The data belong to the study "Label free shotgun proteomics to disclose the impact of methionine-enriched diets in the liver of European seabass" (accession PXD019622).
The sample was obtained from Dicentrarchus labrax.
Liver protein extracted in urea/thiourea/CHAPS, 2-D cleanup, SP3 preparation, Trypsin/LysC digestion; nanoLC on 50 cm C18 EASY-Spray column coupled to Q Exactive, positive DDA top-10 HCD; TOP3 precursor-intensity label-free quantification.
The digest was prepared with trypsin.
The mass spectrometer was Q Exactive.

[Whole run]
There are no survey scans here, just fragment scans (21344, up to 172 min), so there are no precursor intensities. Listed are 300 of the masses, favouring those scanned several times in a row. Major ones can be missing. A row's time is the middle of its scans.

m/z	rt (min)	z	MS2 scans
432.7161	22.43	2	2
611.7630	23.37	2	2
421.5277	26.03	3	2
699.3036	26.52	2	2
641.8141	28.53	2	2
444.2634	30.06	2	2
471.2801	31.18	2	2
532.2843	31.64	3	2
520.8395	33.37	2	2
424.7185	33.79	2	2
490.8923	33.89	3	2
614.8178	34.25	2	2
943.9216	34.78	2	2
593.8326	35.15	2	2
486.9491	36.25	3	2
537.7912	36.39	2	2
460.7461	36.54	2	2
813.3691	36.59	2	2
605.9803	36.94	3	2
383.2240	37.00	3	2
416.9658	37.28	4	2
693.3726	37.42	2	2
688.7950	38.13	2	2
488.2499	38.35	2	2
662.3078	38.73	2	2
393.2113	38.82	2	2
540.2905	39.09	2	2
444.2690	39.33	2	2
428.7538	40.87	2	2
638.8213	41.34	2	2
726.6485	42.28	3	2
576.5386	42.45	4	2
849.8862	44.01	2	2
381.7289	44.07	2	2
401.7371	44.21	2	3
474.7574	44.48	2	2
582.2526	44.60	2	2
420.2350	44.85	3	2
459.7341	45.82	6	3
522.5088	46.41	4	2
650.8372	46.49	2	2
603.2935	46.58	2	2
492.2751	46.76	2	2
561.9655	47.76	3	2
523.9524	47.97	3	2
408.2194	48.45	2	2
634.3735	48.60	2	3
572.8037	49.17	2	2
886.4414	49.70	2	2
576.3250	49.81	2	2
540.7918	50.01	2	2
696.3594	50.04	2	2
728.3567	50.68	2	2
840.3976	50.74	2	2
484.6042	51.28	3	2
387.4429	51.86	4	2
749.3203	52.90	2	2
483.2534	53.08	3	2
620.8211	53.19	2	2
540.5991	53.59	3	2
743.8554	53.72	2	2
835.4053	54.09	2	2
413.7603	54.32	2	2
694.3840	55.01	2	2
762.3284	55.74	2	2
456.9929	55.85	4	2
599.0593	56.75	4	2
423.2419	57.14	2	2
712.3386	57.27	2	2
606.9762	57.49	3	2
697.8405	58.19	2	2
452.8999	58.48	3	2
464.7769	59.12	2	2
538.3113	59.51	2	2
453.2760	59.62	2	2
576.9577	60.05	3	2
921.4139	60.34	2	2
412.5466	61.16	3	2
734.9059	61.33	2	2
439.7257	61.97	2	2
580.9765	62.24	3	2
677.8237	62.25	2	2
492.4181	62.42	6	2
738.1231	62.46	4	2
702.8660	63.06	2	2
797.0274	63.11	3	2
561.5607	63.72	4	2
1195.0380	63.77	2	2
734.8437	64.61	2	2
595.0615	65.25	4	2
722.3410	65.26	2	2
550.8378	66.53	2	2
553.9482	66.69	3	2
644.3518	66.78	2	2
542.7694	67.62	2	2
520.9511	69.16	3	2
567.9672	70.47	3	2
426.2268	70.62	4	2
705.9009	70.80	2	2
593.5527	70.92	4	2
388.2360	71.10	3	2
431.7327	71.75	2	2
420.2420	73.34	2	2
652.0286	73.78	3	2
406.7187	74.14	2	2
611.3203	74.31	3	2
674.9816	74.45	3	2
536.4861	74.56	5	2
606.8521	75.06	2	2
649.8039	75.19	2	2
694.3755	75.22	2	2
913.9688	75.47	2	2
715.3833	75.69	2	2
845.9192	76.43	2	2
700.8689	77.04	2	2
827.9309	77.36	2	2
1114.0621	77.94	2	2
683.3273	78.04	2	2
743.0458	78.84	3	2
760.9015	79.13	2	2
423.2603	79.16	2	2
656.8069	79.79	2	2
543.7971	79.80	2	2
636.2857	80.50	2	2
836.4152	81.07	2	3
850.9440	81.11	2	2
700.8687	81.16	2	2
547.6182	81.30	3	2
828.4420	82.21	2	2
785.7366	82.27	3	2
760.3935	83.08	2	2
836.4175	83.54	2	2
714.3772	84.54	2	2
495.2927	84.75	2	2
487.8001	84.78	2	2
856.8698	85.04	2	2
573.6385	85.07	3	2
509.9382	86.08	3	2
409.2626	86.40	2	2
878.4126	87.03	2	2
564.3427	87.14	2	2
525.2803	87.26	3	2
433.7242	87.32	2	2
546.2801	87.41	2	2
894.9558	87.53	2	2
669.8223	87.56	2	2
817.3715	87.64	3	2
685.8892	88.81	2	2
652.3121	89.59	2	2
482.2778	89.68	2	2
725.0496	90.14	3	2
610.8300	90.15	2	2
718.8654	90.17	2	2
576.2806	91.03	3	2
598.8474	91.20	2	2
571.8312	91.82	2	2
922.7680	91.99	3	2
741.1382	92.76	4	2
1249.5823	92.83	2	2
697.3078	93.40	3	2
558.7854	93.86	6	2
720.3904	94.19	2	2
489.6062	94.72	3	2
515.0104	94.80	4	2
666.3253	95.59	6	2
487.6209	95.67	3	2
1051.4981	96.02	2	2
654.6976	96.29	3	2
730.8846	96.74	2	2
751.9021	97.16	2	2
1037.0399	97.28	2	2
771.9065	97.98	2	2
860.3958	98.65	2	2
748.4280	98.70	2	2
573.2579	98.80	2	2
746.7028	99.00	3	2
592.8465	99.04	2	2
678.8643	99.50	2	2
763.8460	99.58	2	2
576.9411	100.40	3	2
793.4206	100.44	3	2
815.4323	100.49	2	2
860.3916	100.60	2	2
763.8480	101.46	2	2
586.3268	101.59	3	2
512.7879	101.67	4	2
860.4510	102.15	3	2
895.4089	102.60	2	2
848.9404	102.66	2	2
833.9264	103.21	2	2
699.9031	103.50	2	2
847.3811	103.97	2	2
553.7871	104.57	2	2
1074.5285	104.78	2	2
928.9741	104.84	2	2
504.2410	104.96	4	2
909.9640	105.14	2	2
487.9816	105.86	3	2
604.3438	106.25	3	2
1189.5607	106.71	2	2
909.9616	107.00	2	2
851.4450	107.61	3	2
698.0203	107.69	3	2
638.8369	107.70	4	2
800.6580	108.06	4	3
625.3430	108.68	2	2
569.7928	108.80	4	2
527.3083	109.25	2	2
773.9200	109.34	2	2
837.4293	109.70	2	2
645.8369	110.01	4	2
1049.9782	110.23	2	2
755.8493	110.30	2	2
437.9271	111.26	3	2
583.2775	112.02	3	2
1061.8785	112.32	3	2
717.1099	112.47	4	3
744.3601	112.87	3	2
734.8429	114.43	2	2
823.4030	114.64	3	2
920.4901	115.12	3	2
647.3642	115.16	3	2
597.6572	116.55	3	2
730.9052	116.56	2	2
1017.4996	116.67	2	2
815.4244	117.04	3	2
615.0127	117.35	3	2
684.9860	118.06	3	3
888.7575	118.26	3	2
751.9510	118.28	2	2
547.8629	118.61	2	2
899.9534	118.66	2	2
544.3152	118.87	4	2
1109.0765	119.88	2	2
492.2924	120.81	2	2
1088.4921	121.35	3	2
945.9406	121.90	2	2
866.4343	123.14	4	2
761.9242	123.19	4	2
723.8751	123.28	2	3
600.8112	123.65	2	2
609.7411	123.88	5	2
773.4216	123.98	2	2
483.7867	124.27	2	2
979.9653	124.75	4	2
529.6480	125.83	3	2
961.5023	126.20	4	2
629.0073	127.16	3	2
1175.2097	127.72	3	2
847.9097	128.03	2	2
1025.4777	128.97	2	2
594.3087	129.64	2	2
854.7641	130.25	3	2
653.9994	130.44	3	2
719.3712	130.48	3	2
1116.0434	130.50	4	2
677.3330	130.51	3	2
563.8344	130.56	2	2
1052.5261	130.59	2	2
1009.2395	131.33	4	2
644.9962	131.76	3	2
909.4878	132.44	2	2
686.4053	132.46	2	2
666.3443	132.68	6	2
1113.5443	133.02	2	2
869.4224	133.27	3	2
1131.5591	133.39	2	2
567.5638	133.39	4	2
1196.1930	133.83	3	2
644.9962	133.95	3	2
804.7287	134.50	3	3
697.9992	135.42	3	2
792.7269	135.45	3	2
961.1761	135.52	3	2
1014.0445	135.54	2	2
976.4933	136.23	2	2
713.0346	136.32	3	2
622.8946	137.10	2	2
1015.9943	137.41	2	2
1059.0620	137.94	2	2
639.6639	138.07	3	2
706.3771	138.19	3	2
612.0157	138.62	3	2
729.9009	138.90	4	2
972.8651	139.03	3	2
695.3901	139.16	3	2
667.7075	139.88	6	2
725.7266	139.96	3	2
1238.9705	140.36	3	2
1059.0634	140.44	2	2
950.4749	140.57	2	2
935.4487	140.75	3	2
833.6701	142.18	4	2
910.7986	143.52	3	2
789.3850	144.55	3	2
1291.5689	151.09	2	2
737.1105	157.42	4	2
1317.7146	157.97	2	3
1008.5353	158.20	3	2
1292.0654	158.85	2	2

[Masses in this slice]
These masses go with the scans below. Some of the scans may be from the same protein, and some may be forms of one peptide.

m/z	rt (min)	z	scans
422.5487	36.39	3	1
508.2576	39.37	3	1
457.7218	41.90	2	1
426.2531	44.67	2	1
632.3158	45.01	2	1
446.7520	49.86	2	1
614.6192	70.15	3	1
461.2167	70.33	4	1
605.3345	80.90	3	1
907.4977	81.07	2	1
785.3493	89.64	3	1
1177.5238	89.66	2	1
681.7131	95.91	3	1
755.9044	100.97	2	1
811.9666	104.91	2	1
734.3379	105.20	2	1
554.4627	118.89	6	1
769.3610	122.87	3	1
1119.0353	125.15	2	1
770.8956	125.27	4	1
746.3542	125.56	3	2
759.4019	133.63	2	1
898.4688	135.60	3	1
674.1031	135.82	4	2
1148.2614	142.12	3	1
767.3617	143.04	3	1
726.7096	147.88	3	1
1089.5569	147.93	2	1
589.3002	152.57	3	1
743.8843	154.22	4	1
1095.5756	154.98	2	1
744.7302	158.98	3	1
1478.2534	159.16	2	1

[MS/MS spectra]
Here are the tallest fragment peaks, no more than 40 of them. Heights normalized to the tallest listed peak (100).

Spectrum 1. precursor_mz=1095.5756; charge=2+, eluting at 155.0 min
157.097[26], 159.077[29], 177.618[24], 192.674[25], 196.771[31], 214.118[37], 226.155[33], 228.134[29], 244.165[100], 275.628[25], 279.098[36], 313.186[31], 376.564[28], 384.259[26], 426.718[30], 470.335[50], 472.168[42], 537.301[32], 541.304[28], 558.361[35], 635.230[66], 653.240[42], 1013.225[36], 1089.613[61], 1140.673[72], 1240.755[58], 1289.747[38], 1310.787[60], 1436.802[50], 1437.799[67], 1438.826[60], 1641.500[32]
Interpretation: SADTDYVQAVSNWLAVLLPK
Posterior probability: 0.90
Competing matches: none in contention
From: Beta-galactosidase (glb1l, A0A8C4DAQ0)
Peak assignments:
244.165 y2
470.335 y4
1140.673 y10
1310.787 y12
1438.826 y13
159.077 b2
653.240 b6
226.155 y2-H2O
472.168 b5-H2O
635.230 b6-H2O

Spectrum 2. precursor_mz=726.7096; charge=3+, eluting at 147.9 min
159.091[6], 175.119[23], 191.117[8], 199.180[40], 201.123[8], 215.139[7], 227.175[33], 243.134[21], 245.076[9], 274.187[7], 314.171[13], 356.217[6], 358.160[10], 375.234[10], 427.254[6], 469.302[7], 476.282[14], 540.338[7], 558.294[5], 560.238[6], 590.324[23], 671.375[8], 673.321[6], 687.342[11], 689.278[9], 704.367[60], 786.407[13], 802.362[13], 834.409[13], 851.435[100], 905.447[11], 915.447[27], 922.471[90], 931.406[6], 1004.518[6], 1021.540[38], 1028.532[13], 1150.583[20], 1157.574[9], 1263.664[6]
Interpretation: LLLEAMDELEVAFNNTTVR
Posterior probability: 0.99
Competing matches: none in contention
From: acetyl-CoA carboxylase (acaca, A0A8C4HG19)
Peak assignments:
175.119 y1
274.187 y2
375.234 y3
476.282 y4
590.324 y5
704.367 y6
851.435 y7
922.471 y8
1021.540 y9
1150.583 y10
1263.664 y11
227.175 b2
469.302 b4
540.338 b5
671.375 b6
786.407 b7
915.447 b8
1028.532 b9
1157.574 b10
687.342 y6-NH3
834.409 y7-NH3
905.447 y8-NH3
1004.518 y9-NH3
199.180 a2
201.123 internal TV
215.139 internal LE-CO
243.134 internal LE
245.076 internal DE
314.171 internal LEA
356.217 internal LLE
358.160 internal DEL
427.254 internal LLEA

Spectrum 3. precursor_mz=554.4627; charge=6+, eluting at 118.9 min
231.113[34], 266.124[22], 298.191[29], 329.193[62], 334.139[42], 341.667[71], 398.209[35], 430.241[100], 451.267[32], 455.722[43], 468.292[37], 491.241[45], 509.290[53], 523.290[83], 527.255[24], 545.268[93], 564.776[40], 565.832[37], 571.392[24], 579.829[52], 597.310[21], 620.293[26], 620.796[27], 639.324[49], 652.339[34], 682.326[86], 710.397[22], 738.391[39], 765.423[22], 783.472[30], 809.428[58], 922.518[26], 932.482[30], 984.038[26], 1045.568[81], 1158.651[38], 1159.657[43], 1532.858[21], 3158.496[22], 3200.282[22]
Interpretation: LKEREEFLLPIYHQVAVQFADLHDTPGR
Posterior probability: 0.90
Competing matches: none in contention
From: acetyl-CoA carboxylase (acaca, A0A8C4HG19)
Peak assignments:
329.193 y3
430.241 y4
545.268 y5
682.326 y6
341.667 y6^2+
398.209 y7^2+
455.722 y8^2+
491.241 y9^2+
564.776 y10^2+
932.482 b7
1045.568 b8
523.290 b8^2+
1158.651 b9
579.829 b9^2+
984.038 b16^2+
527.255 y5-H2O
620.293 y11-NH3^2+
266.124 internal HQ
334.139 internal FAD
639.324 internal PIYHQ
738.391 internal PIYHQV
620.796 y11-NH3^2+ isotope
1159.657 b9 isotope

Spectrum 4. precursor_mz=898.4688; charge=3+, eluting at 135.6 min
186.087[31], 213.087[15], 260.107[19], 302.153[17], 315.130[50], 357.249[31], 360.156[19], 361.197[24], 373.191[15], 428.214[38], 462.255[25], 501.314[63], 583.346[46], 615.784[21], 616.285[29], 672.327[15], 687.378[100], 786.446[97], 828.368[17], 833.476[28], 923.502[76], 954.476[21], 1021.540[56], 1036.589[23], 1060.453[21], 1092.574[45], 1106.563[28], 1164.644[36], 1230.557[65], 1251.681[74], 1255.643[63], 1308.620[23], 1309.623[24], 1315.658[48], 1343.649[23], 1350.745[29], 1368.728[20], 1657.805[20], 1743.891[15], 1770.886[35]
Interpretation: MQAERPDTMLGIVSGALHVADVNLR
Posterior probability: 0.99
Competing matches: none in contention
From: acetyl-CoA carboxylase (acaca, A0A8C4HG19)
Peak assignments:
501.314 y4
687.378 y6
786.446 y7
923.502 y8
462.255 y8^2+
1036.589 y9
1164.644 y11
1251.681 y12
1350.745 y13
260.107 b2
616.285 b5
828.368 b7
1060.453 b9
1230.557 b11
615.784 b11^2+
1343.649 b12
672.327 b12^2+
1657.805 b16
1770.886 b17
954.476 b18^2+
213.087 internal PD
Likely interfering peptide: GIMALDSPYTGIVDWR, charge 2, m/z 897.45; its peaks: b3 302.153, y2 361.197, b4 373.191, y9 1106.563, y11 1308.620

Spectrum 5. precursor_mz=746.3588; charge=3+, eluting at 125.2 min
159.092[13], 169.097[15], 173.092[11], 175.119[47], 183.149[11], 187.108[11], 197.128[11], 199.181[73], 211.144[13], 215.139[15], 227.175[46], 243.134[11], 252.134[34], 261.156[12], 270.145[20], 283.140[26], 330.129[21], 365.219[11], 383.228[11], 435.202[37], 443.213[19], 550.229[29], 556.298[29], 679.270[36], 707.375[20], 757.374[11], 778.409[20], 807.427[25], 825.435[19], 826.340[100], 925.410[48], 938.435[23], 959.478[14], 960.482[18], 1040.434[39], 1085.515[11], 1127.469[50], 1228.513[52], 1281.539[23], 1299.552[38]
Interpretation: IIEEAPATIATSDVFEDMER
Posterior probability: 0.99
Competing matches: none in contention
From: acetyl-CoA carboxylase (acaca, A0A8C4HG19)
Peak assignments:
175.119 y1
435.202 y3
550.229 y4
679.270 y5
826.340 y6
925.410 y7
1040.434 y8
1127.469 y9
1228.513 y10
1299.552 y11
227.175 b2
556.298 b5
825.435 b8
1281.539 y11-H2O
807.427 b8-H2O
199.181 a2
169.097 internal AP
173.092 internal AT
197.128 internal TI-H2O
215.139 internal TI
243.134 internal IE
252.134 internal PAT-H2O
270.145 internal PAT
330.129 internal EEA
383.228 internal PATI
443.213 internal IEEA

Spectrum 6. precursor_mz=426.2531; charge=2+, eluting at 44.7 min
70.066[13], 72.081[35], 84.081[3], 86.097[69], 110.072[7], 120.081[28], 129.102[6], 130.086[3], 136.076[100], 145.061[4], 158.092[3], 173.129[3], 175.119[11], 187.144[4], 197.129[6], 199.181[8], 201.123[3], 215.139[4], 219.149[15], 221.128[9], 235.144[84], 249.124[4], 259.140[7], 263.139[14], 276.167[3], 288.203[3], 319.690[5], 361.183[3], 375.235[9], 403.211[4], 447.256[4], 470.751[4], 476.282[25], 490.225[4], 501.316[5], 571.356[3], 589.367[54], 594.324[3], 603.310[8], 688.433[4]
Interpretation: YVLTVTR
Posterior probability: 0.99
Competing matches: none in contention
From: acetyl-CoA carboxylase (acaca, A0A8C4HG19)
Peak assignments:
175.119 y1
276.167 y2
375.235 y3
476.282 y4
589.367 y5
688.433 y6
263.139 b2
158.092 y1-NH3
259.140 y2-NH3
571.356 y5-H2O
235.144 a2
173.129 internal TV-CO
187.144 internal LT-CO
197.129 internal LT-H2O
201.123 internal TV
215.139 internal LT
72.081 Imm-V
86.097 Imm-L/I
136.076 Imm-Y

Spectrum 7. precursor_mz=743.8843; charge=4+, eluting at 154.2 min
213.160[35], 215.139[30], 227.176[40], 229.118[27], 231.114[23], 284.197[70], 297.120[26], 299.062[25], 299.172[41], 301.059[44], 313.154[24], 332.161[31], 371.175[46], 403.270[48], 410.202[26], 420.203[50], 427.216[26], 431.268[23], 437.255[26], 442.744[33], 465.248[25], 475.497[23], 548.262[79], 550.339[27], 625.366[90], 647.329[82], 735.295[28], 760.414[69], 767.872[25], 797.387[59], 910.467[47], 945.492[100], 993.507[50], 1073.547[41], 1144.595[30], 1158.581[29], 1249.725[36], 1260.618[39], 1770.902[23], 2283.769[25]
Interpretation: C[Carbamidomethyl]PLPSELLTFTELVLDAQGQLVQMNR
Posterior probability: 0.90
Competing matches: none in contention
From: acetyl-CoA carboxylase (acaca, A0A8C4HG19)
Peak assignments:
420.203 y3
548.262 y4
647.329 y5
760.414 y6
945.492 y8
1073.547 y9
1144.595 y10
371.175 b3
797.387 b7
910.467 b8
1158.581 b10
993.507 b9-H2O
213.160 internal LV
215.139 internal LT
227.176 internal LL
229.118 internal LD
299.172 internal GQL
427.216 internal LPSE

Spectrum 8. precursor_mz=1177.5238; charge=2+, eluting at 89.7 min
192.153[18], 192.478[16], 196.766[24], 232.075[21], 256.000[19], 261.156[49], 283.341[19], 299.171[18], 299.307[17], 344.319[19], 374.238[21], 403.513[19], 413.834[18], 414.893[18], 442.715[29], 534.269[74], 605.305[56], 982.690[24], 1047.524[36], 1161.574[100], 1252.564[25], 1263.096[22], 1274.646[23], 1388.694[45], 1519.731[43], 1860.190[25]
Interpretation: EGIC[Carbamidomethyl]GSC[Carbamidomethyl]AMNINGGNTLAC[Carbamidomethyl]LNK
Posterior probability: 0.90
Competing matches: none in contention
From: Succinate dehydrogenase [ubiquinone] iron-sulfur subunit, mitochondrial (sdhb, A0A8C4EEV7)
Peak assignments:
261.156 y2
374.238 y3
534.269 y4
605.305 y5
1047.524 y10
1161.574 y11
1274.646 y12
1388.694 y13
1519.731 y14
232.075 internal C[Carbamidomethyl]A

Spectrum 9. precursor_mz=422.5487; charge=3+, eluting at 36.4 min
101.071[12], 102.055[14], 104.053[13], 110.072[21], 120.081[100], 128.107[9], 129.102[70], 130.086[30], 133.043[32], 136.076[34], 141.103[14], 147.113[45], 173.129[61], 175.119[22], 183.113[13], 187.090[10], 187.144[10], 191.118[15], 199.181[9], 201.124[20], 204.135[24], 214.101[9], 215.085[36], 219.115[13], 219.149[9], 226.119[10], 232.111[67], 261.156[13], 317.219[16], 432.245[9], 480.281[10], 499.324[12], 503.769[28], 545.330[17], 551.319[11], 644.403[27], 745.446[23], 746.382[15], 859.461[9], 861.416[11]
Interpretation: C[Carbamidomethyl]VFALREENK
Posterior probability: 0.90
Competing matches: none in contention
From: acetyl-CoA carboxylase (acaca, A0A8C4HG19)
Peak assignments:
147.113 y1
261.156 y2
859.461 y7
503.769 y8^2+
129.102 y1-H2O
130.086 y1-NH3
187.090 y3-NH3^2+
133.043 a1
232.111 a2
102.055 Imm-E
120.081 Imm-F

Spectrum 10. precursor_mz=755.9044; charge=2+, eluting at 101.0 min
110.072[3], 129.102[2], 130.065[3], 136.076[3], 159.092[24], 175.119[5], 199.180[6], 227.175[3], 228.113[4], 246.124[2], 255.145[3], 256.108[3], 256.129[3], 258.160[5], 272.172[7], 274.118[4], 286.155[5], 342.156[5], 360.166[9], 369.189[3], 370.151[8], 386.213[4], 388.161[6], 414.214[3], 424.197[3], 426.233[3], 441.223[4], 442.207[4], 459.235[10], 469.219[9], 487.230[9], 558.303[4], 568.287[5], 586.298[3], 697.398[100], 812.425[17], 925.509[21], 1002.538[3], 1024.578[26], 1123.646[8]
Interpretation: GGSWVVIDPTINPR
Posterior probability: 0.99
Competing matches: none in contention
From: acetyl-CoA carboxylase (acaca, A0A8C4HG19)
Peak assignments:
175.119 y1
272.172 y2
386.213 y3
697.398 y6
812.425 y7
925.509 y8
1024.578 y9
1123.646 y10
388.161 b4
487.230 b5
586.298 b6
255.145 y2-NH3
369.189 y3-NH3
370.151 b4-H2O
469.219 b5-H2O
568.287 b6-H2O
360.166 a4
459.235 a5
558.303 a6
246.124 internal SW-CO
256.108 internal SW-H2O
258.160 internal WV-CO
274.118 internal SW
286.155 internal WV
426.233 internal PTIN
159.092 Imm-W

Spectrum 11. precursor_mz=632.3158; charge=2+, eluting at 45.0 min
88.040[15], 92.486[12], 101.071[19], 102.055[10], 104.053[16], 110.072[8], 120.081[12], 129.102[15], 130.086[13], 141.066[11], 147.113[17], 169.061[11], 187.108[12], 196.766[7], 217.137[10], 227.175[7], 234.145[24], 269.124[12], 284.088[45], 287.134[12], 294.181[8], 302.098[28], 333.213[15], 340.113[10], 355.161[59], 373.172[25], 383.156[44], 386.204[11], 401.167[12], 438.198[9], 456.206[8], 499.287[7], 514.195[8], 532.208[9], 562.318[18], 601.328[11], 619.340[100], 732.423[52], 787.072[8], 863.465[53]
Interpretation: EGDVMIGTQVSK
Posterior probability: 0.99
Competing matches: none in contention
From: Prostaglandin reductase 1 (LOC127379317, A0A8C4EBN5)
Peak assignments:
147.113 y1
234.145 y2
333.213 y3
562.318 y5
619.340 y6
732.423 y7
863.465 y8
302.098 b3
401.167 b4
532.208 b5
129.102 y1-H2O
130.086 y1-NH3
601.328 y6-H2O
169.061 b2-H2O
284.088 b3-H2O
383.156 b4-H2O
514.195 b5-H2O
102.055 a1
373.172 a4
187.108 internal VS
269.124 internal GTQ-H2O
287.134 internal GTQ
386.204 internal GTQV
88.040 Imm-D
101.071 Imm-Q
104.053 Imm-M

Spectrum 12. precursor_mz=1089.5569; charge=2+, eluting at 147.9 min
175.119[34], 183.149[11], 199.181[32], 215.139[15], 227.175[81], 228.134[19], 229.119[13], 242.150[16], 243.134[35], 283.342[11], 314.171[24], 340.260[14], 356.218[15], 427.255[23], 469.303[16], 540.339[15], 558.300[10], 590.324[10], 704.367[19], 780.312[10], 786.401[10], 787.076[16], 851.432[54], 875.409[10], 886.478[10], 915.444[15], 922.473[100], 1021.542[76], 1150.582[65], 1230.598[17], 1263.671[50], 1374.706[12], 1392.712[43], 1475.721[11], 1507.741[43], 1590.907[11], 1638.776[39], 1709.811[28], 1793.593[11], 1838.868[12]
The same neutral mass as scan 2, in a different charge state and at about the same time. Recurring here: that scan's y1, y5, y6, y7, y8, y9, y10 and y11.
Interpretation: LLLEAMDELEVAFNNTTVR
Posterior probability: 0.99
Competing matches: none in contention
From: acetyl-CoA carboxylase (acaca, A0A8C4HG19)
Peak assignments:
175.119 y1
590.324 y5
704.367 y6
851.432 y7
922.473 y8
1021.542 y9
1150.582 y10
1263.671 y11
1392.712 y12
1507.741 y13
1638.776 y14
1709.811 y15
1838.868 y16
227.175 b2
340.260 b3
469.303 b4
540.339 b5
786.401 b7
915.444 b8
1374.706 y12-H2O
199.181 a2
215.139 internal LE-CO
229.119 internal EV
243.134 internal LE
314.171 internal LEA
356.218 internal LLE
427.255 internal LLEA

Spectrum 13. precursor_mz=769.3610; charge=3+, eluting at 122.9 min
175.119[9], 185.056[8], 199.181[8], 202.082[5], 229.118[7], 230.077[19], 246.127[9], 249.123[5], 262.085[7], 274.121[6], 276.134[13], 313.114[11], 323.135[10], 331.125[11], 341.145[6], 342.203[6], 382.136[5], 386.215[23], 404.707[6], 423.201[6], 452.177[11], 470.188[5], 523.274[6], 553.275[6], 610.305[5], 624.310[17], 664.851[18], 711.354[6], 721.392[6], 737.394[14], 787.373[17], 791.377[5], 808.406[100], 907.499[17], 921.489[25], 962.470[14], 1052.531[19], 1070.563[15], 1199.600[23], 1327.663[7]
Interpretation: DNTC[Carbamidomethyl]IVEFQFMLPTSHPNR
Posterior probability: 0.99
Competing matches: none in contention
From: acetyl-CoA carboxylase (acaca, A0A8C4HG19)
Peak assignments:
175.119 y1
386.215 y3
523.274 y4
610.305 y5
711.354 y6
808.406 y7
404.707 y7^2+
921.489 y8
1052.531 y9
1199.600 y10
1327.663 y11
230.077 b2
331.125 b3
791.377 y7-NH3
313.114 b3-H2O
202.082 a2
229.118 internal VE
246.127 internal C[Carbamidomethyl]I-CO
262.085 internal TC[Carbamidomethyl]
274.121 internal C[Carbamidomethyl]I
276.134 internal FQ
342.203 internal IVE
423.201 internal FQF

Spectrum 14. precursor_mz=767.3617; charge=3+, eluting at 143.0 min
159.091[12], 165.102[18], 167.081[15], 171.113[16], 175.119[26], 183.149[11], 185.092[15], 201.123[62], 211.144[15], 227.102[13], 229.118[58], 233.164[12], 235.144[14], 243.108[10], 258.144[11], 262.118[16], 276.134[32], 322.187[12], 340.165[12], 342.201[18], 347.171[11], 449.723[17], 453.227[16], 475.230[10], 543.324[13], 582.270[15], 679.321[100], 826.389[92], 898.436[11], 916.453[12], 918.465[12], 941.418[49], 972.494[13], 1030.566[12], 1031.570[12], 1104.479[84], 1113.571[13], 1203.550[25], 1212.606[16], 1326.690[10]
Interpretation: FQAQSLGTTYVYDFPEMFR
Posterior probability: 0.99
Competing matches: none in contention
From: acetyl-CoA carboxylase (acaca, A0A8C4HG19)
Peak assignments:
175.119 y1
322.187 y2
453.227 y3
582.270 y4
679.321 y5
340.165 y5^2+
826.389 y6
941.418 y7
1104.479 y8
1203.550 y9
276.134 b2
347.171 b3
475.230 b4
916.453 b9-H2O
171.113 internal LG
201.123 internal SL
227.102 internal PE
258.144 internal SLG

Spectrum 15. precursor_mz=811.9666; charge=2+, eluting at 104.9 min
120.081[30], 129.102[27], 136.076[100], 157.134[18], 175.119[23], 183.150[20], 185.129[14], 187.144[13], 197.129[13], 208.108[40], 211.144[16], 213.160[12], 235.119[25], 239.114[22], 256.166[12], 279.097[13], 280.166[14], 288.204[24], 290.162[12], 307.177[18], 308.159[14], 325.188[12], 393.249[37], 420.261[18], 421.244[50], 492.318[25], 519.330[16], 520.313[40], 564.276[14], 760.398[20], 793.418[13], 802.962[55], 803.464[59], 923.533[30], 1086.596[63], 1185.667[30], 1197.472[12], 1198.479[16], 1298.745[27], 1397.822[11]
Interpretation: QPVLVYIPPQAELR
Posterior probability: 0.99
Competing matches: none in contention
From: acetyl-CoA carboxylase (acaca, A0A8C4HG19)
Peak assignments:
175.119 y1
288.204 y2
923.533 y8
1086.596 y9
1185.667 y10
1298.745 y11
1397.822 y12
325.188 b3
793.418 y7-NH3
208.108 b2-H2O
307.177 b3-H2O
308.159 b3-NH3
420.261 b4-H2O
421.244 b4-NH3
519.330 b5-H2O
520.313 b5-NH3
802.962 precursor-H2O^2+
183.150 internal IP-CO
197.129 internal PV
211.144 internal IP
213.160 internal VL
136.076 Imm-Y
803.464 precursor-H2O^2+ isotope

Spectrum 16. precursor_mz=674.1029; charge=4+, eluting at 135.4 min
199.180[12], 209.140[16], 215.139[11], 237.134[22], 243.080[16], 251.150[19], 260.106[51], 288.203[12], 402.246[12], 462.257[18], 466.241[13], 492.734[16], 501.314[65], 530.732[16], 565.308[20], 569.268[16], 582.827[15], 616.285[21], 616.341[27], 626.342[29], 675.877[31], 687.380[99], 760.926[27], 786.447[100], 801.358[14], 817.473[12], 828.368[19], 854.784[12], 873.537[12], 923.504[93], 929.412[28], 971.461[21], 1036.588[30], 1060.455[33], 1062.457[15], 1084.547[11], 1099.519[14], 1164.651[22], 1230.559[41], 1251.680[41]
The same neutral mass as scan 4, at another charge and at about the same time. Shared peaks include scan 4's y4, y6, y7, y8, y8^2+, y9, y11 and y12.
Interpretation: MQAERPDTMLGIVSGALHVADVNLR
Posterior probability: 0.99
Competing matches: none in contention
From: acetyl-CoA carboxylase (acaca, A0A8C4HG19)
Peak assignments:
288.203 y2
402.246 y3
501.314 y4
616.341 y5
687.380 y6
786.447 y7
923.504 y8
462.257 y8^2+
1036.588 y9
1164.651 y11
582.827 y11^2+
1251.680 y12
626.342 y12^2+
675.877 y13^2+
760.926 y15^2+
817.473 y16^2+
854.784 y24^3+
260.106 b2
616.285 b5
828.368 b7
929.412 b8
1060.455 b9
530.732 b9^2+
1230.559 b11
243.080 b2-NH3
209.140 internal HV-CO
237.134 internal HV
251.150 internal LH

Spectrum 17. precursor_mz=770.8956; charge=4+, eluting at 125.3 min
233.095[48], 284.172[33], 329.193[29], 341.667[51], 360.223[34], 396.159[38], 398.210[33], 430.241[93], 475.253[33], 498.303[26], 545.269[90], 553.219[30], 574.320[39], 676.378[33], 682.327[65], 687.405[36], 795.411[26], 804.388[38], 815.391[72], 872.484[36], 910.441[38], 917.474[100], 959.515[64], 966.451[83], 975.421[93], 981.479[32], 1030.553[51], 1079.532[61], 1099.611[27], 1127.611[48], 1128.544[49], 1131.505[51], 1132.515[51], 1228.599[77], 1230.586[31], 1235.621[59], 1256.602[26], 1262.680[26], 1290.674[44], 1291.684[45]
Compared with scan 3, the neutral mass is about 241.18 Da lighter. Recurring here: that scan's y3, y4, y5, y6, y6^2+ and y7^2+. Shifted by that mass: that scan's b8 to 804.388 (b6 here), b9 to 917.474 (b7 here).
Interpretation: EREEFLLPIYHQVAVQFADLHDTPGR
Posterior probability: 0.99
Competing matches: none in contention
From: acetyl-CoA carboxylase (acaca, A0A8C4HG19)
Peak assignments:
329.193 y3
430.241 y4
545.269 y5
682.327 y6
341.667 y6^2+
795.411 y7
398.210 y7^2+
910.441 y8
981.479 y9
1128.544 y10
1256.602 y11
804.388 b6
917.474 b7
1127.611 b9
1290.674 b10
1099.611 a9
1262.680 a10
1291.684 b10 isotope

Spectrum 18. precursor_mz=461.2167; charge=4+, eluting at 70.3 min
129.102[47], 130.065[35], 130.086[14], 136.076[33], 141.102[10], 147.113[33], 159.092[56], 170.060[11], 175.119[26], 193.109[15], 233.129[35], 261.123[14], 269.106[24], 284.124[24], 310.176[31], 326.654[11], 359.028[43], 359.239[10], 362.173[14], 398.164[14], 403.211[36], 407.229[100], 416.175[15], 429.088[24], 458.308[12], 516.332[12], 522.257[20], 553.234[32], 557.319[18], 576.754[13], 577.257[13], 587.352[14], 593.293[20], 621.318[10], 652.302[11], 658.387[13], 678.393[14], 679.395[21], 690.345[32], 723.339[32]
Interpretation: HMFHVAWQDPADPYK
Posterior probability: 0.99
Competing matches: none in contention
From: acetyl-CoA carboxylase (acaca, A0A8C4HG19)
Peak assignments:
147.113 y1
310.176 y2
407.229 y3
522.257 y4
593.293 y5
690.345 y6
269.106 b2
416.175 b3
553.234 b4
652.302 b5
326.654 b5^2+
723.339 b6
362.173 b6^2+
576.754 b9^2+
129.102 y1-H2O
130.086 y1-NH3
398.164 b3-H2O
233.129 internal PY-CO
261.123 internal PY
284.124 internal DPA
136.076 Imm-Y
159.092 Imm-W
577.257 b9^2+ isotope

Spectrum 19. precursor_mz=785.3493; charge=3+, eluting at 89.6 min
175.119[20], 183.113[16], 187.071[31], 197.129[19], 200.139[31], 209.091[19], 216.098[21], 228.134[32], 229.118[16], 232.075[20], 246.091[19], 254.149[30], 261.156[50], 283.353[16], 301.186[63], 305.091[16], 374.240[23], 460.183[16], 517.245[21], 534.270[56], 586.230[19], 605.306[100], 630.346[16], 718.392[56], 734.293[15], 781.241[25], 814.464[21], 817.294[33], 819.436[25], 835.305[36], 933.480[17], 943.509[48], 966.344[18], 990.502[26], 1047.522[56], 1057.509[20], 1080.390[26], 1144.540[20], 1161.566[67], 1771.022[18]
The same neutral mass as scan 8, in a different charge state and at about the same time. The peaks in common include scan 8's y2, y3, y4, y5, y10 and y11.
Interpretation: EGIC[Carbamidomethyl]GSC[Carbamidomethyl]AMNINGGNTLAC[Carbamidomethyl]LNK
Posterior probability: 0.99
Competing matches: none in contention
From: Succinate dehydrogenase [ubiquinone] iron-sulfur subunit, mitochondrial (sdhb, A0A8C4EEV7)
Peak assignments:
261.156 y2
374.240 y3
534.270 y4
605.306 y5
718.392 y6
819.436 y7
933.480 y8
990.502 y9
1047.522 y10
1161.566 y11
187.071 b2
460.183 b4
835.305 b8
966.344 b9
1080.390 b10
517.245 y4-NH3
1144.540 y11-NH3
586.230 b6-H2O
817.294 b8-H2O
200.139 internal NI-CO
216.098 internal NT
228.134 internal NI
232.075 internal C[Carbamidomethyl]A
246.091 internal MN
305.091 internal C[Carbamidomethyl]GS

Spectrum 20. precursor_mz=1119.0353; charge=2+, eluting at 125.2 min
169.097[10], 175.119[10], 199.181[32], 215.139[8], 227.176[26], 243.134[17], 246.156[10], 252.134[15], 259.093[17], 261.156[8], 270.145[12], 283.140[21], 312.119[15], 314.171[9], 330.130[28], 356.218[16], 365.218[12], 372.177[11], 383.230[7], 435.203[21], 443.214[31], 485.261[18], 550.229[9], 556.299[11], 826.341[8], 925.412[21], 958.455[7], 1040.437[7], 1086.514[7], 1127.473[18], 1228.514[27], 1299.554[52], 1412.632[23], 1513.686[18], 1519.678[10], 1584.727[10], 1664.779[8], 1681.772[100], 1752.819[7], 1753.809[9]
The same neutral mass as scan 5, at another charge and at about the same time. Shared peaks include that scan's y3, y4, y6, y7, y8, y9, y10 and y11.
Interpretation: IIEEAPATIATSDVFEDMER
Posterior probability: 0.99
Competing matches: none in contention
From: acetyl-CoA carboxylase (acaca, A0A8C4HG19)
Peak assignments:
175.119 y1
435.203 y3
550.229 y4
826.341 y6
925.412 y7
1040.437 y8
1127.473 y9
1228.514 y10
1299.554 y11
1412.632 y12
1513.686 y13
1584.727 y14
1681.772 y15
1752.819 y16
227.176 b2
356.218 b3
485.261 b4
556.299 b5
199.181 a2
169.097 internal AP
215.139 internal TI
243.134 internal IE
252.134 internal PAT-H2O
259.093 internal EE
270.145 internal PAT
312.119 internal EEA-H2O
330.130 internal EEA
372.177 internal IEE
383.230 internal PATI
443.214 internal IEEA
1753.809 y16 isotope

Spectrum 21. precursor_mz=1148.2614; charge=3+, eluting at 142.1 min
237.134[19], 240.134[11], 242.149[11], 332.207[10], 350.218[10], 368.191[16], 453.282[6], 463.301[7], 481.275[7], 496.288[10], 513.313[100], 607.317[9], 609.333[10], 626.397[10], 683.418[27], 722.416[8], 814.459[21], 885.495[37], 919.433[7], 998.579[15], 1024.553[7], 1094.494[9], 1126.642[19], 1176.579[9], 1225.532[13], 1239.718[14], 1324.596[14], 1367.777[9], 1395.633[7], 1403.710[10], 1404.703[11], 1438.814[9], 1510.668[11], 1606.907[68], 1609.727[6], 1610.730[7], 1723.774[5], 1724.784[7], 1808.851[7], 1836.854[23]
Interpretation: LQVEHPC[Carbamidomethyl]TEMVADVNLPAAQLQIAMGIPLQR
Posterior probability: 0.99
Competing matches: none in contention
From: acetyl-CoA carboxylase (acaca, A0A8C4HG19)
Peak assignments:
513.313 y4
626.397 y5
683.418 y6
814.459 y7
885.495 y8
998.579 y9
1126.642 y10
1239.718 y11
1367.777 y12
1438.814 y13
1606.907 y15
242.149 b2
607.317 b5
1094.494 b9
1225.532 b10
1324.596 b11
1395.633 b12
1510.668 b13
1609.727 b14
1723.774 b15
1836.854 b16
496.288 y4-NH3
1808.851 a16
240.134 internal PAA
368.191 internal PAAQ
481.275 internal PAAQL
609.333 internal PAAQLQ
1610.730 b14 isotope
1724.784 b15 isotope

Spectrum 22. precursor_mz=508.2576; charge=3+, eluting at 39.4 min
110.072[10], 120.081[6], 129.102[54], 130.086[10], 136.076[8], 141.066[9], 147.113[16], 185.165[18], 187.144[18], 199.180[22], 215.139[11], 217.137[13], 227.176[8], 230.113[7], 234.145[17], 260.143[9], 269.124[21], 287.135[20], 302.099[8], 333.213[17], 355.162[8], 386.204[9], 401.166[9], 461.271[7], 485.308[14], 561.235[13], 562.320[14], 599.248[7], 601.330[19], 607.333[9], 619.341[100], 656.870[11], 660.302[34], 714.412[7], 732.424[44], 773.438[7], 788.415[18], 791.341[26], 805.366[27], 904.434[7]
Compared with scan 11, this peptide measures about 259.13 Da heavier. Recurring here: that scan's y1, y2, y3, y5, y6 and y7. Moved by the same mass: scan 11's b3 to 561.235 (b5 here), b4 to 660.302 (b6 here), b5 to 791.341 (b7 here).
Interpretation: MKEGDVMIGTQVSK
Posterior probability: 0.99
Competing matches: none in contention
From: Prostaglandin reductase 1 (LOC127379317, A0A8C4EBN5)
Peak assignments:
147.113 y1
234.145 y2
333.213 y3
461.271 y4
562.320 y5
619.341 y6
732.424 y7
260.143 b2
561.235 b5
660.302 b6
791.341 b7
904.434 b8
129.102 y1-H2O
130.086 y1-NH3
601.330 y6-H2O
714.412 y7-H2O
230.113 internal TQ
269.124 internal GTQ-H2O
287.135 internal GTQ
302.099 internal EGD
386.204 internal GTQV
401.166 internal EGDV

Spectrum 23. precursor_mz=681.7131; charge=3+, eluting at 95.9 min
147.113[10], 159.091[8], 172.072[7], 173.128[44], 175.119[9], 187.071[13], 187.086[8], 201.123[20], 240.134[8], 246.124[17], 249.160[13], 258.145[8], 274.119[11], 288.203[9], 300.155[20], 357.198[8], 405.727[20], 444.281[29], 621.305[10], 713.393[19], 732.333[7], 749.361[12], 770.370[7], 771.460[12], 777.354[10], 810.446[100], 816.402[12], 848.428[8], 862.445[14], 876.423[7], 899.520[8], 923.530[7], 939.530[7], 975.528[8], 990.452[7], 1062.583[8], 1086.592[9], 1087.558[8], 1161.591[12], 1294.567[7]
Against scan 15, this peptide measures about 420.20 Da heavier. Shared peaks include scan 15's y1, y2, y8 and y9.
Interpretation: EYKQPVLVYIPPQAELR
Posterior probability: 0.90
Competing matches: none in contention
From: acetyl-CoA carboxylase (acaca, A0A8C4HG19)
Peak assignments:
175.119 y1
288.203 y2
713.393 y6
357.198 y6^2+
810.446 y7
405.727 y7^2+
923.530 y8
1086.592 y9
939.530 b8-H2O
Likely interfering peptide: SLGELIQTMNGAK, charge 2, m/z 681.36; its peaks: y1 147.113, b2 201.123, b3 258.145, y6 621.305, y7 749.361, y8 862.445, y9 975.528, y11 1161.591

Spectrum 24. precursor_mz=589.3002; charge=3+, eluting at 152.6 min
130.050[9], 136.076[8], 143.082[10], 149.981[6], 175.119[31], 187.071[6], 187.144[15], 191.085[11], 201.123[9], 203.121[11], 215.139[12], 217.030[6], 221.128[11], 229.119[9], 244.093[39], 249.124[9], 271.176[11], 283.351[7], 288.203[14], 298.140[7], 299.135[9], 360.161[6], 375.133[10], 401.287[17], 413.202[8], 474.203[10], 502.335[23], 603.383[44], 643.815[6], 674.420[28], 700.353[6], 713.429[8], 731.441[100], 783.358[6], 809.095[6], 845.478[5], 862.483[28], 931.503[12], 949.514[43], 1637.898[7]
Interpretation: unidentified

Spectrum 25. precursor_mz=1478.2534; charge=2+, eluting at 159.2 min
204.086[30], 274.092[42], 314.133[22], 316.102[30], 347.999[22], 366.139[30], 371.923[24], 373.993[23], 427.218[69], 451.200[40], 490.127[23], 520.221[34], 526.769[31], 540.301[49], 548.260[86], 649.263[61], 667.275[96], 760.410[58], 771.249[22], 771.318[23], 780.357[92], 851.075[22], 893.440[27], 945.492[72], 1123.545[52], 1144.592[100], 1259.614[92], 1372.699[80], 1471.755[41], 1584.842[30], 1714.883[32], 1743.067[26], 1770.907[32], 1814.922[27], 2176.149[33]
Compared with scan 7, the neutral mass is about 17.02 Da lighter. Recurring here: that scan's y4, y6, y8 and y10. Shifted by that mass: that scan's b7 to 780.357, b8 to 893.440.
Interpretation: C[Pyro-carbamidomethyl]PLPSELLTFTELVLDAQGQLVQMNR
Posterior probability: 0.70
Competing matches: other (prob. 0.30)
From: acetyl-CoA carboxylase (acaca, A0A8C4HG19), if the peptide is right
Peak assignments:
548.260 y4
760.410 y6
945.492 y8
1144.592 y10
1259.614 y11
1372.699 y12
1471.755 y13
1584.842 y14
2176.149 y19
451.200 b4
667.275 b6
780.357 b7
893.440 b8
520.221 b5-H2O
649.263 b6-H2O
1123.545 b10-H2O
314.133 internal PSE
427.218 internal LPSE
540.301 internal PSELL

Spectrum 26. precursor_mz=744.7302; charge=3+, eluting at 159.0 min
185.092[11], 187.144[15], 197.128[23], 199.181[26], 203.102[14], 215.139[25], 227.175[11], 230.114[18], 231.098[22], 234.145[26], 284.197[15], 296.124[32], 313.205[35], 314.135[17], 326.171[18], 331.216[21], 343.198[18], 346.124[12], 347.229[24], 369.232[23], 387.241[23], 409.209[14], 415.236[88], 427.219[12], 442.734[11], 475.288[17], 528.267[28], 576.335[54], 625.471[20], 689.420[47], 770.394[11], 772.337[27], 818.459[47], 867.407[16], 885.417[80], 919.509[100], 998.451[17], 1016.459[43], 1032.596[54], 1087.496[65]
Interpretation: DPTLTDELMAILTELTQLSK
Posterior probability: 0.99
Competing matches: none in contention
From: acetyl-CoA carboxylase (acaca, A0A8C4HG19)
Peak assignments:
234.145 y2
347.229 y3
475.288 y4
576.335 y5
689.420 y6
818.459 y7
919.509 y8
1032.596 y9
314.135 b3
427.219 b4
528.267 b5
772.337 b7
885.417 b8
1016.459 b9
1087.496 b10
296.124 b3-H2O
409.209 b4-H2O
867.407 b8-H2O
998.451 b9-H2O
185.092 a2
187.144 internal TL-CO
197.128 internal TL-H2O
199.181 internal IL-CO
203.102 internal TE-CO
215.139 internal TL
227.175 internal IL
230.114 internal TQ
231.098 internal TE
343.198 internal LTQ
346.124 internal TDE

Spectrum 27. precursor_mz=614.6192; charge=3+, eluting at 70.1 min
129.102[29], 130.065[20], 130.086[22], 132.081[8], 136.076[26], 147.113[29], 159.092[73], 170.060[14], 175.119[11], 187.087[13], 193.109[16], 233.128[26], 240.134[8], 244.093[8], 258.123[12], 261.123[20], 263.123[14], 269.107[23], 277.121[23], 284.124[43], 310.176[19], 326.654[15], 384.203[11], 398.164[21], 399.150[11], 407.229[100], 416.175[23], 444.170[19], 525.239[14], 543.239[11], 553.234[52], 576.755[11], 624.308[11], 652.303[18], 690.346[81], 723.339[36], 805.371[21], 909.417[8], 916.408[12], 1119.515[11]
The same neutral mass as scan 18, in a different charge state and at about the same time. Recurring here: that scan's b5, b5^2+, b6, b9^2+, y1, y2, y3 and y6.
Interpretation: HMFHVAWQDPADPYK
Posterior probability: 0.99
Competing matches: none in contention
From: acetyl-CoA carboxylase (acaca, A0A8C4HG19)
Peak assignments:
147.113 y1
310.176 y2
407.229 y3
690.346 y6
805.371 y7
1119.515 y9
269.107 b2
416.175 b3
553.234 b4
277.121 b4^2+
652.303 b5
326.654 b5^2+
723.339 b6
909.417 b7
576.755 b9^2+
129.102 y1-H2O
130.086 y1-NH3
916.408 y8-NH3
398.164 b3-H2O
525.239 a4
624.308 a5
233.128 internal PY-CO
244.093 internal QD
258.123 internal AW
261.123 internal PY
284.124 internal DPA
384.203 internal FHV
399.150 internal DPAD
136.076 Imm-Y
159.092 Imm-W

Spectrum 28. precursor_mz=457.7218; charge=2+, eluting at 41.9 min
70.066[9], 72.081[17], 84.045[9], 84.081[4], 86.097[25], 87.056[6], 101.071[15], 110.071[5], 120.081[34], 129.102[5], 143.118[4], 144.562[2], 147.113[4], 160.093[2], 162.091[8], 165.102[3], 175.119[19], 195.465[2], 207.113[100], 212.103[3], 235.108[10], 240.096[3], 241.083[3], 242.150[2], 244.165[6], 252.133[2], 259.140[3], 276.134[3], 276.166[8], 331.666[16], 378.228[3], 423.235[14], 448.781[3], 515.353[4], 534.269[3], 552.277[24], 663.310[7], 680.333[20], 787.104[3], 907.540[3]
Interpretation: SFQEFTR
Posterior probability: 0.99
Competing matches: none in contention
From: acetyl-CoA carboxylase (acaca, A0A8C4HG19)
Peak assignments:
175.119 y1
276.166 y2
423.235 y3
552.277 y4
680.333 y5
235.108 b2
259.140 y2-NH3
534.269 y4-H2O
663.310 y5-NH3
331.666 y5-H2O^2+
207.113 a2
276.134 internal FQ
84.045 Imm-E-H2O
101.071 Imm-Q
120.081 Imm-F

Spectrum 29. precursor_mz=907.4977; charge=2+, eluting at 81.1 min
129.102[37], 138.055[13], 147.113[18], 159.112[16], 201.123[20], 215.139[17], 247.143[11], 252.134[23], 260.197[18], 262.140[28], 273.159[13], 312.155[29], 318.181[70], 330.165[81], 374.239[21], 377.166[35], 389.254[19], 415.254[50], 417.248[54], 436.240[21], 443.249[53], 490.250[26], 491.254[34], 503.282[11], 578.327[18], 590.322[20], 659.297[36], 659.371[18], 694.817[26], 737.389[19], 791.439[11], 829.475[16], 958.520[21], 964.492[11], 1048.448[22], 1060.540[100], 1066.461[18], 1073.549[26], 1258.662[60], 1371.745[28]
Interpretation: ITDIIGKDEGLGVENLK
Posterior probability: 0.99
Competing matches: none in contention
From: acetyl-CoA carboxylase (acaca, A0A8C4HG19)
Peak assignments:
147.113 y1
260.197 y2
374.239 y3
503.282 y4
659.371 y6
829.475 y8
958.520 y9
1073.549 y10
1258.662 y12
1371.745 y13
215.139 b2
330.165 b3
443.249 b4
129.102 y1-H2O
312.155 b3-H2O
415.254 a4

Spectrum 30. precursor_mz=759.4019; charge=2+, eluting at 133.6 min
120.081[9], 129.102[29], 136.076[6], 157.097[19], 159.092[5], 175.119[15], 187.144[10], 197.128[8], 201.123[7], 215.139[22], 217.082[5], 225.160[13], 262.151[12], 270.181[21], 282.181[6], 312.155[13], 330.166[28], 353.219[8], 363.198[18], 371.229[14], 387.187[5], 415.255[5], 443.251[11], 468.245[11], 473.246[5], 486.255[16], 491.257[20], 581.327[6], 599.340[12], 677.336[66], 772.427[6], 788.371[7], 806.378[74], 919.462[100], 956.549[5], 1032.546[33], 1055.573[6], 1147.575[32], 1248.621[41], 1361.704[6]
Interpretation: GVITDILEWQTSR
Posterior probability: 0.99
Competing matches: none in contention
From: acetyl-CoA carboxylase (acaca, A0A8C4HG19)
Peak assignments:
175.119 y1
262.151 y2
363.198 y3
491.257 y4
677.336 y5
806.378 y6
919.462 y7
1032.546 y8
1147.575 y9
1248.621 y10
1361.704 y11
157.097 b2
270.181 b3
371.229 b4
486.255 b5
599.340 b6
473.246 y4-H2O
788.371 y6-H2O
353.219 b4-H2O
468.245 b5-H2O
581.327 b6-H2O
129.102 a2
187.144 internal IT-CO
197.128 internal IT-H2O
215.139 internal IT
217.082 internal TD
312.155 internal ITD-H2O
330.166 internal ITD
443.251 internal ITDI
159.092 Imm-W

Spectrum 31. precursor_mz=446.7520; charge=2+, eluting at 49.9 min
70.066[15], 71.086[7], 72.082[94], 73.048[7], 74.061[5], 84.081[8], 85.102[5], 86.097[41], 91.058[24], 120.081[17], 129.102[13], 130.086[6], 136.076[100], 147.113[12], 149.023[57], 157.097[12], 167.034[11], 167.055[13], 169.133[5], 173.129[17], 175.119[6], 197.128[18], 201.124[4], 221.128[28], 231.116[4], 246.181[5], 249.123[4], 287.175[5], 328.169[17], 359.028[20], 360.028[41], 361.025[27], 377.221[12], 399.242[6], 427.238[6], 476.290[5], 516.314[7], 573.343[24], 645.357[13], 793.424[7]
Interpretation: VGYPVMVK
Posterior probability: 0.99
Competing matches: none in contention
From: acetyl-CoA carboxylase (acaca, A0A8C4HG19)
Peak assignments:
147.113 y1
246.181 y2
377.221 y3
476.290 y4
573.343 y5
287.175 y5^2+
793.424 y7
157.097 b2
130.086 y1-NH3
129.102 a2
169.133 internal PV-CO
197.128 internal PV
231.116 internal VM
328.169 internal PVM
427.238 internal PVMV
70.066 Imm-P
72.082 Imm-V
84.081 Imm-K-NH3
136.076 Imm-Y

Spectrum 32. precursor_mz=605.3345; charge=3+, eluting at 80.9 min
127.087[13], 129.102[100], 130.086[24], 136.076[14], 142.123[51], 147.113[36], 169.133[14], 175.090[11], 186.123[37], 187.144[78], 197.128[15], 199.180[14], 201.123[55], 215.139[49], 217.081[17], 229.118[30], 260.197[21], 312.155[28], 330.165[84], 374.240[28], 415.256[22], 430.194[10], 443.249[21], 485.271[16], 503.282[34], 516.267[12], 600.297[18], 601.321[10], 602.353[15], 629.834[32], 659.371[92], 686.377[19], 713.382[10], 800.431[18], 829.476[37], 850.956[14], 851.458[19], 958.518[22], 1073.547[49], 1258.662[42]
The same neutral mass as scan 29, at another charge and at about the same time. Shared peaks include scan 29's y2, y3, y4, y6, y8, y9, y10 and y12.
Interpretation: ITDIIGKDEGLGVENLK
Posterior probability: 0.99
Competing matches: none in contention
From: acetyl-CoA carboxylase (acaca, A0A8C4HG19)
Peak assignments:
147.113 y1
260.197 y2
374.240 y3
503.282 y4
602.353 y5
659.371 y6
829.476 y8
958.518 y9
1073.547 y10
601.321 y11^2+
1258.662 y12
629.834 y12^2+
686.377 y13^2+
800.431 y15^2+
850.956 y16^2+
215.139 b2
330.165 b3
443.249 b4
129.102 y1-H2O
130.086 y1-NH3
485.271 y4-H2O
197.128 b2-H2O
312.155 b3-H2O
187.144 a2
415.256 a4
186.123 internal GK
201.123 internal DI-CO
217.081 internal TD
229.118 internal DI
430.194 internal GKDE
851.458 y16^2+ isotope

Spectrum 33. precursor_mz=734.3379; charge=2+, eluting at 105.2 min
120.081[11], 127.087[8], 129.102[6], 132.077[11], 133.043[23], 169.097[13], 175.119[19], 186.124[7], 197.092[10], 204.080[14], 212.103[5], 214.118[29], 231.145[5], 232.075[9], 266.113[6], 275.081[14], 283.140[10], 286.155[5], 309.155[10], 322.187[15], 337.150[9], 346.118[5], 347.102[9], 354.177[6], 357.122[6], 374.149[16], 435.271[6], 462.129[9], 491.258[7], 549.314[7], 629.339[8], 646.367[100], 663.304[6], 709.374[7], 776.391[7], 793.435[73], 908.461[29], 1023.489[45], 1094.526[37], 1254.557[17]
Interpretation: VNC[Carbamidomethyl]ADDFPNLFR
Posterior probability: 0.99
Competing matches: none in contention
From: acetyl-CoA carboxylase (acaca, A0A8C4HG19)
Peak assignments:
175.119 y1
322.187 y2
435.271 y3
549.314 y4
646.367 y5
793.435 y6
908.461 y7
1023.489 y8
1094.526 y9
1254.557 y10
214.118 b2
374.149 b3
629.339 y5-NH3
197.092 b2-NH3
357.122 b3-NH3
186.124 a2
204.080 internal C[Carbamidomethyl]A-CO
212.103 internal PN
232.075 internal C[Carbamidomethyl]A
275.081 internal NC[Carbamidomethyl]
346.118 internal NC[Carbamidomethyl]A
347.102 internal C[Carbamidomethyl]AD
462.129 internal C[Carbamidomethyl]ADD
120.081 Imm-F
133.043 Imm-C(cam)

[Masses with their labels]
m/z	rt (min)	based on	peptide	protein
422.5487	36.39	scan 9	C[Carbamidomethyl]VFALREENK	acaca
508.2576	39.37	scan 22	MKEGDVMIGTQVSK	Prostaglandin reductase 1 (A0A8C4EBN5)
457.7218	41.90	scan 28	SFQEFTR	acaca
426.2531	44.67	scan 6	YVLTVTR	acaca
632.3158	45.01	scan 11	EGDVMIGTQVSK	Prostaglandin reductase 1 (A0A8C4EBN5)
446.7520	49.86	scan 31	VGYPVMVK	acaca
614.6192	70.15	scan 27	HMFHVAWQDPADPYK	acaca
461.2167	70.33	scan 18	HMFHVAWQDPADPYK	acaca
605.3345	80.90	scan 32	ITDIIGKDEGLGVENLK	acaca
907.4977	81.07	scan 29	ITDIIGKDEGLGVENLK	acaca
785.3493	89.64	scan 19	EGIC[Carbamidomethyl]GSC[Carbamidomethyl]AMNINGGNTLAC[Carbamidomethyl]LNK	sdhb
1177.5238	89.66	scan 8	EGIC[Carbamidomethyl]GSC[Carbamidomethyl]AMNINGGNTLAC[Carbamidomethyl]LNK	sdhb
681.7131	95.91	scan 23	EYKQPVLVYIPPQAELR	acaca
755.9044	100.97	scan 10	GGSWVVIDPTINPR	acaca
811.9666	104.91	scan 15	QPVLVYIPPQAELR	acaca
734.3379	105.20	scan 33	VNC[Carbamidomethyl]ADDFPNLFR	acaca
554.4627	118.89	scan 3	LKEREEFLLPIYHQVAVQFADLHDTPGR	acaca
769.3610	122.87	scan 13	DNTC[Carbamidomethyl]IVEFQFMLPTSHPNR	acaca
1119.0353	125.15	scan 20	IIEEAPATIATSDVFEDMER	acaca
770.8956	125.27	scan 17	EREEFLLPIYHQVAVQFADLHDTPGR	acaca
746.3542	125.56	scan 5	IIEEAPATIATSDVFEDMER	acaca
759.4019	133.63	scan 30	GVITDILEWQTSR	acaca
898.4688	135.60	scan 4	MQAERPDTMLGIVSGALHVADVNLR	acaca
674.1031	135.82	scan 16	MQAERPDTMLGIVSGALHVADVNLR	acaca
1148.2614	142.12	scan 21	LQVEHPC[Carbamidomethyl]TEMVADVNLPAAQLQIAMGIPLQR	acaca
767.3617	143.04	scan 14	FQAQSLGTTYVYDFPEMFR	acaca
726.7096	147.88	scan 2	LLLEAMDELEVAFNNTTVR	acaca
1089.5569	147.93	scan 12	LLLEAMDELEVAFNNTTVR	acaca
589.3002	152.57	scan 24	unknown	-
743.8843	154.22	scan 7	C[Carbamidomethyl]PLPSELLTFTELVLDAQGQLVQMNR	acaca
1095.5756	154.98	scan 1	SADTDYVQAVSNWLAVLLPK	glb1l
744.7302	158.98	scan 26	DPTLTDELMAILTELTQLSK	acaca
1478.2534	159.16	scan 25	C[Pyro-carbamidomethyl]PLPSELLTFTELVLDAQGQLVQMNR (uncertain)	acaca, if the peptide is right

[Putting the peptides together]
- Scans 2, 3, 4, 5, 6, 7, 9, 10, 12, 13, 14, 15, 16, 17, 18, 20, 21, 23, 26, 27, 28, 29, 30, 31, 32 and 33: 21 peptides of acetyl-CoA carboxylase (acaca, A0A8C4HG19). These scans cover residues 342-349, 362-373, 425-444, 480-510, 659-683, 719-725, 1047-1056, 1090-1109, 1211-1229, 1329-1335, 1524-1542, 1670-1688, 1707-1732, 1814-1828, 1864-1880, 2155-2185, 2250-2277 and 2282-2294 of its 2429 residues. Scan 25 may belong here too.
- Scans 11 and 22: 2 peptides of Prostaglandin reductase 1 (LOC127379317, A0A8C4EBN5). These scans cover residues 58-71 of its 329 residues.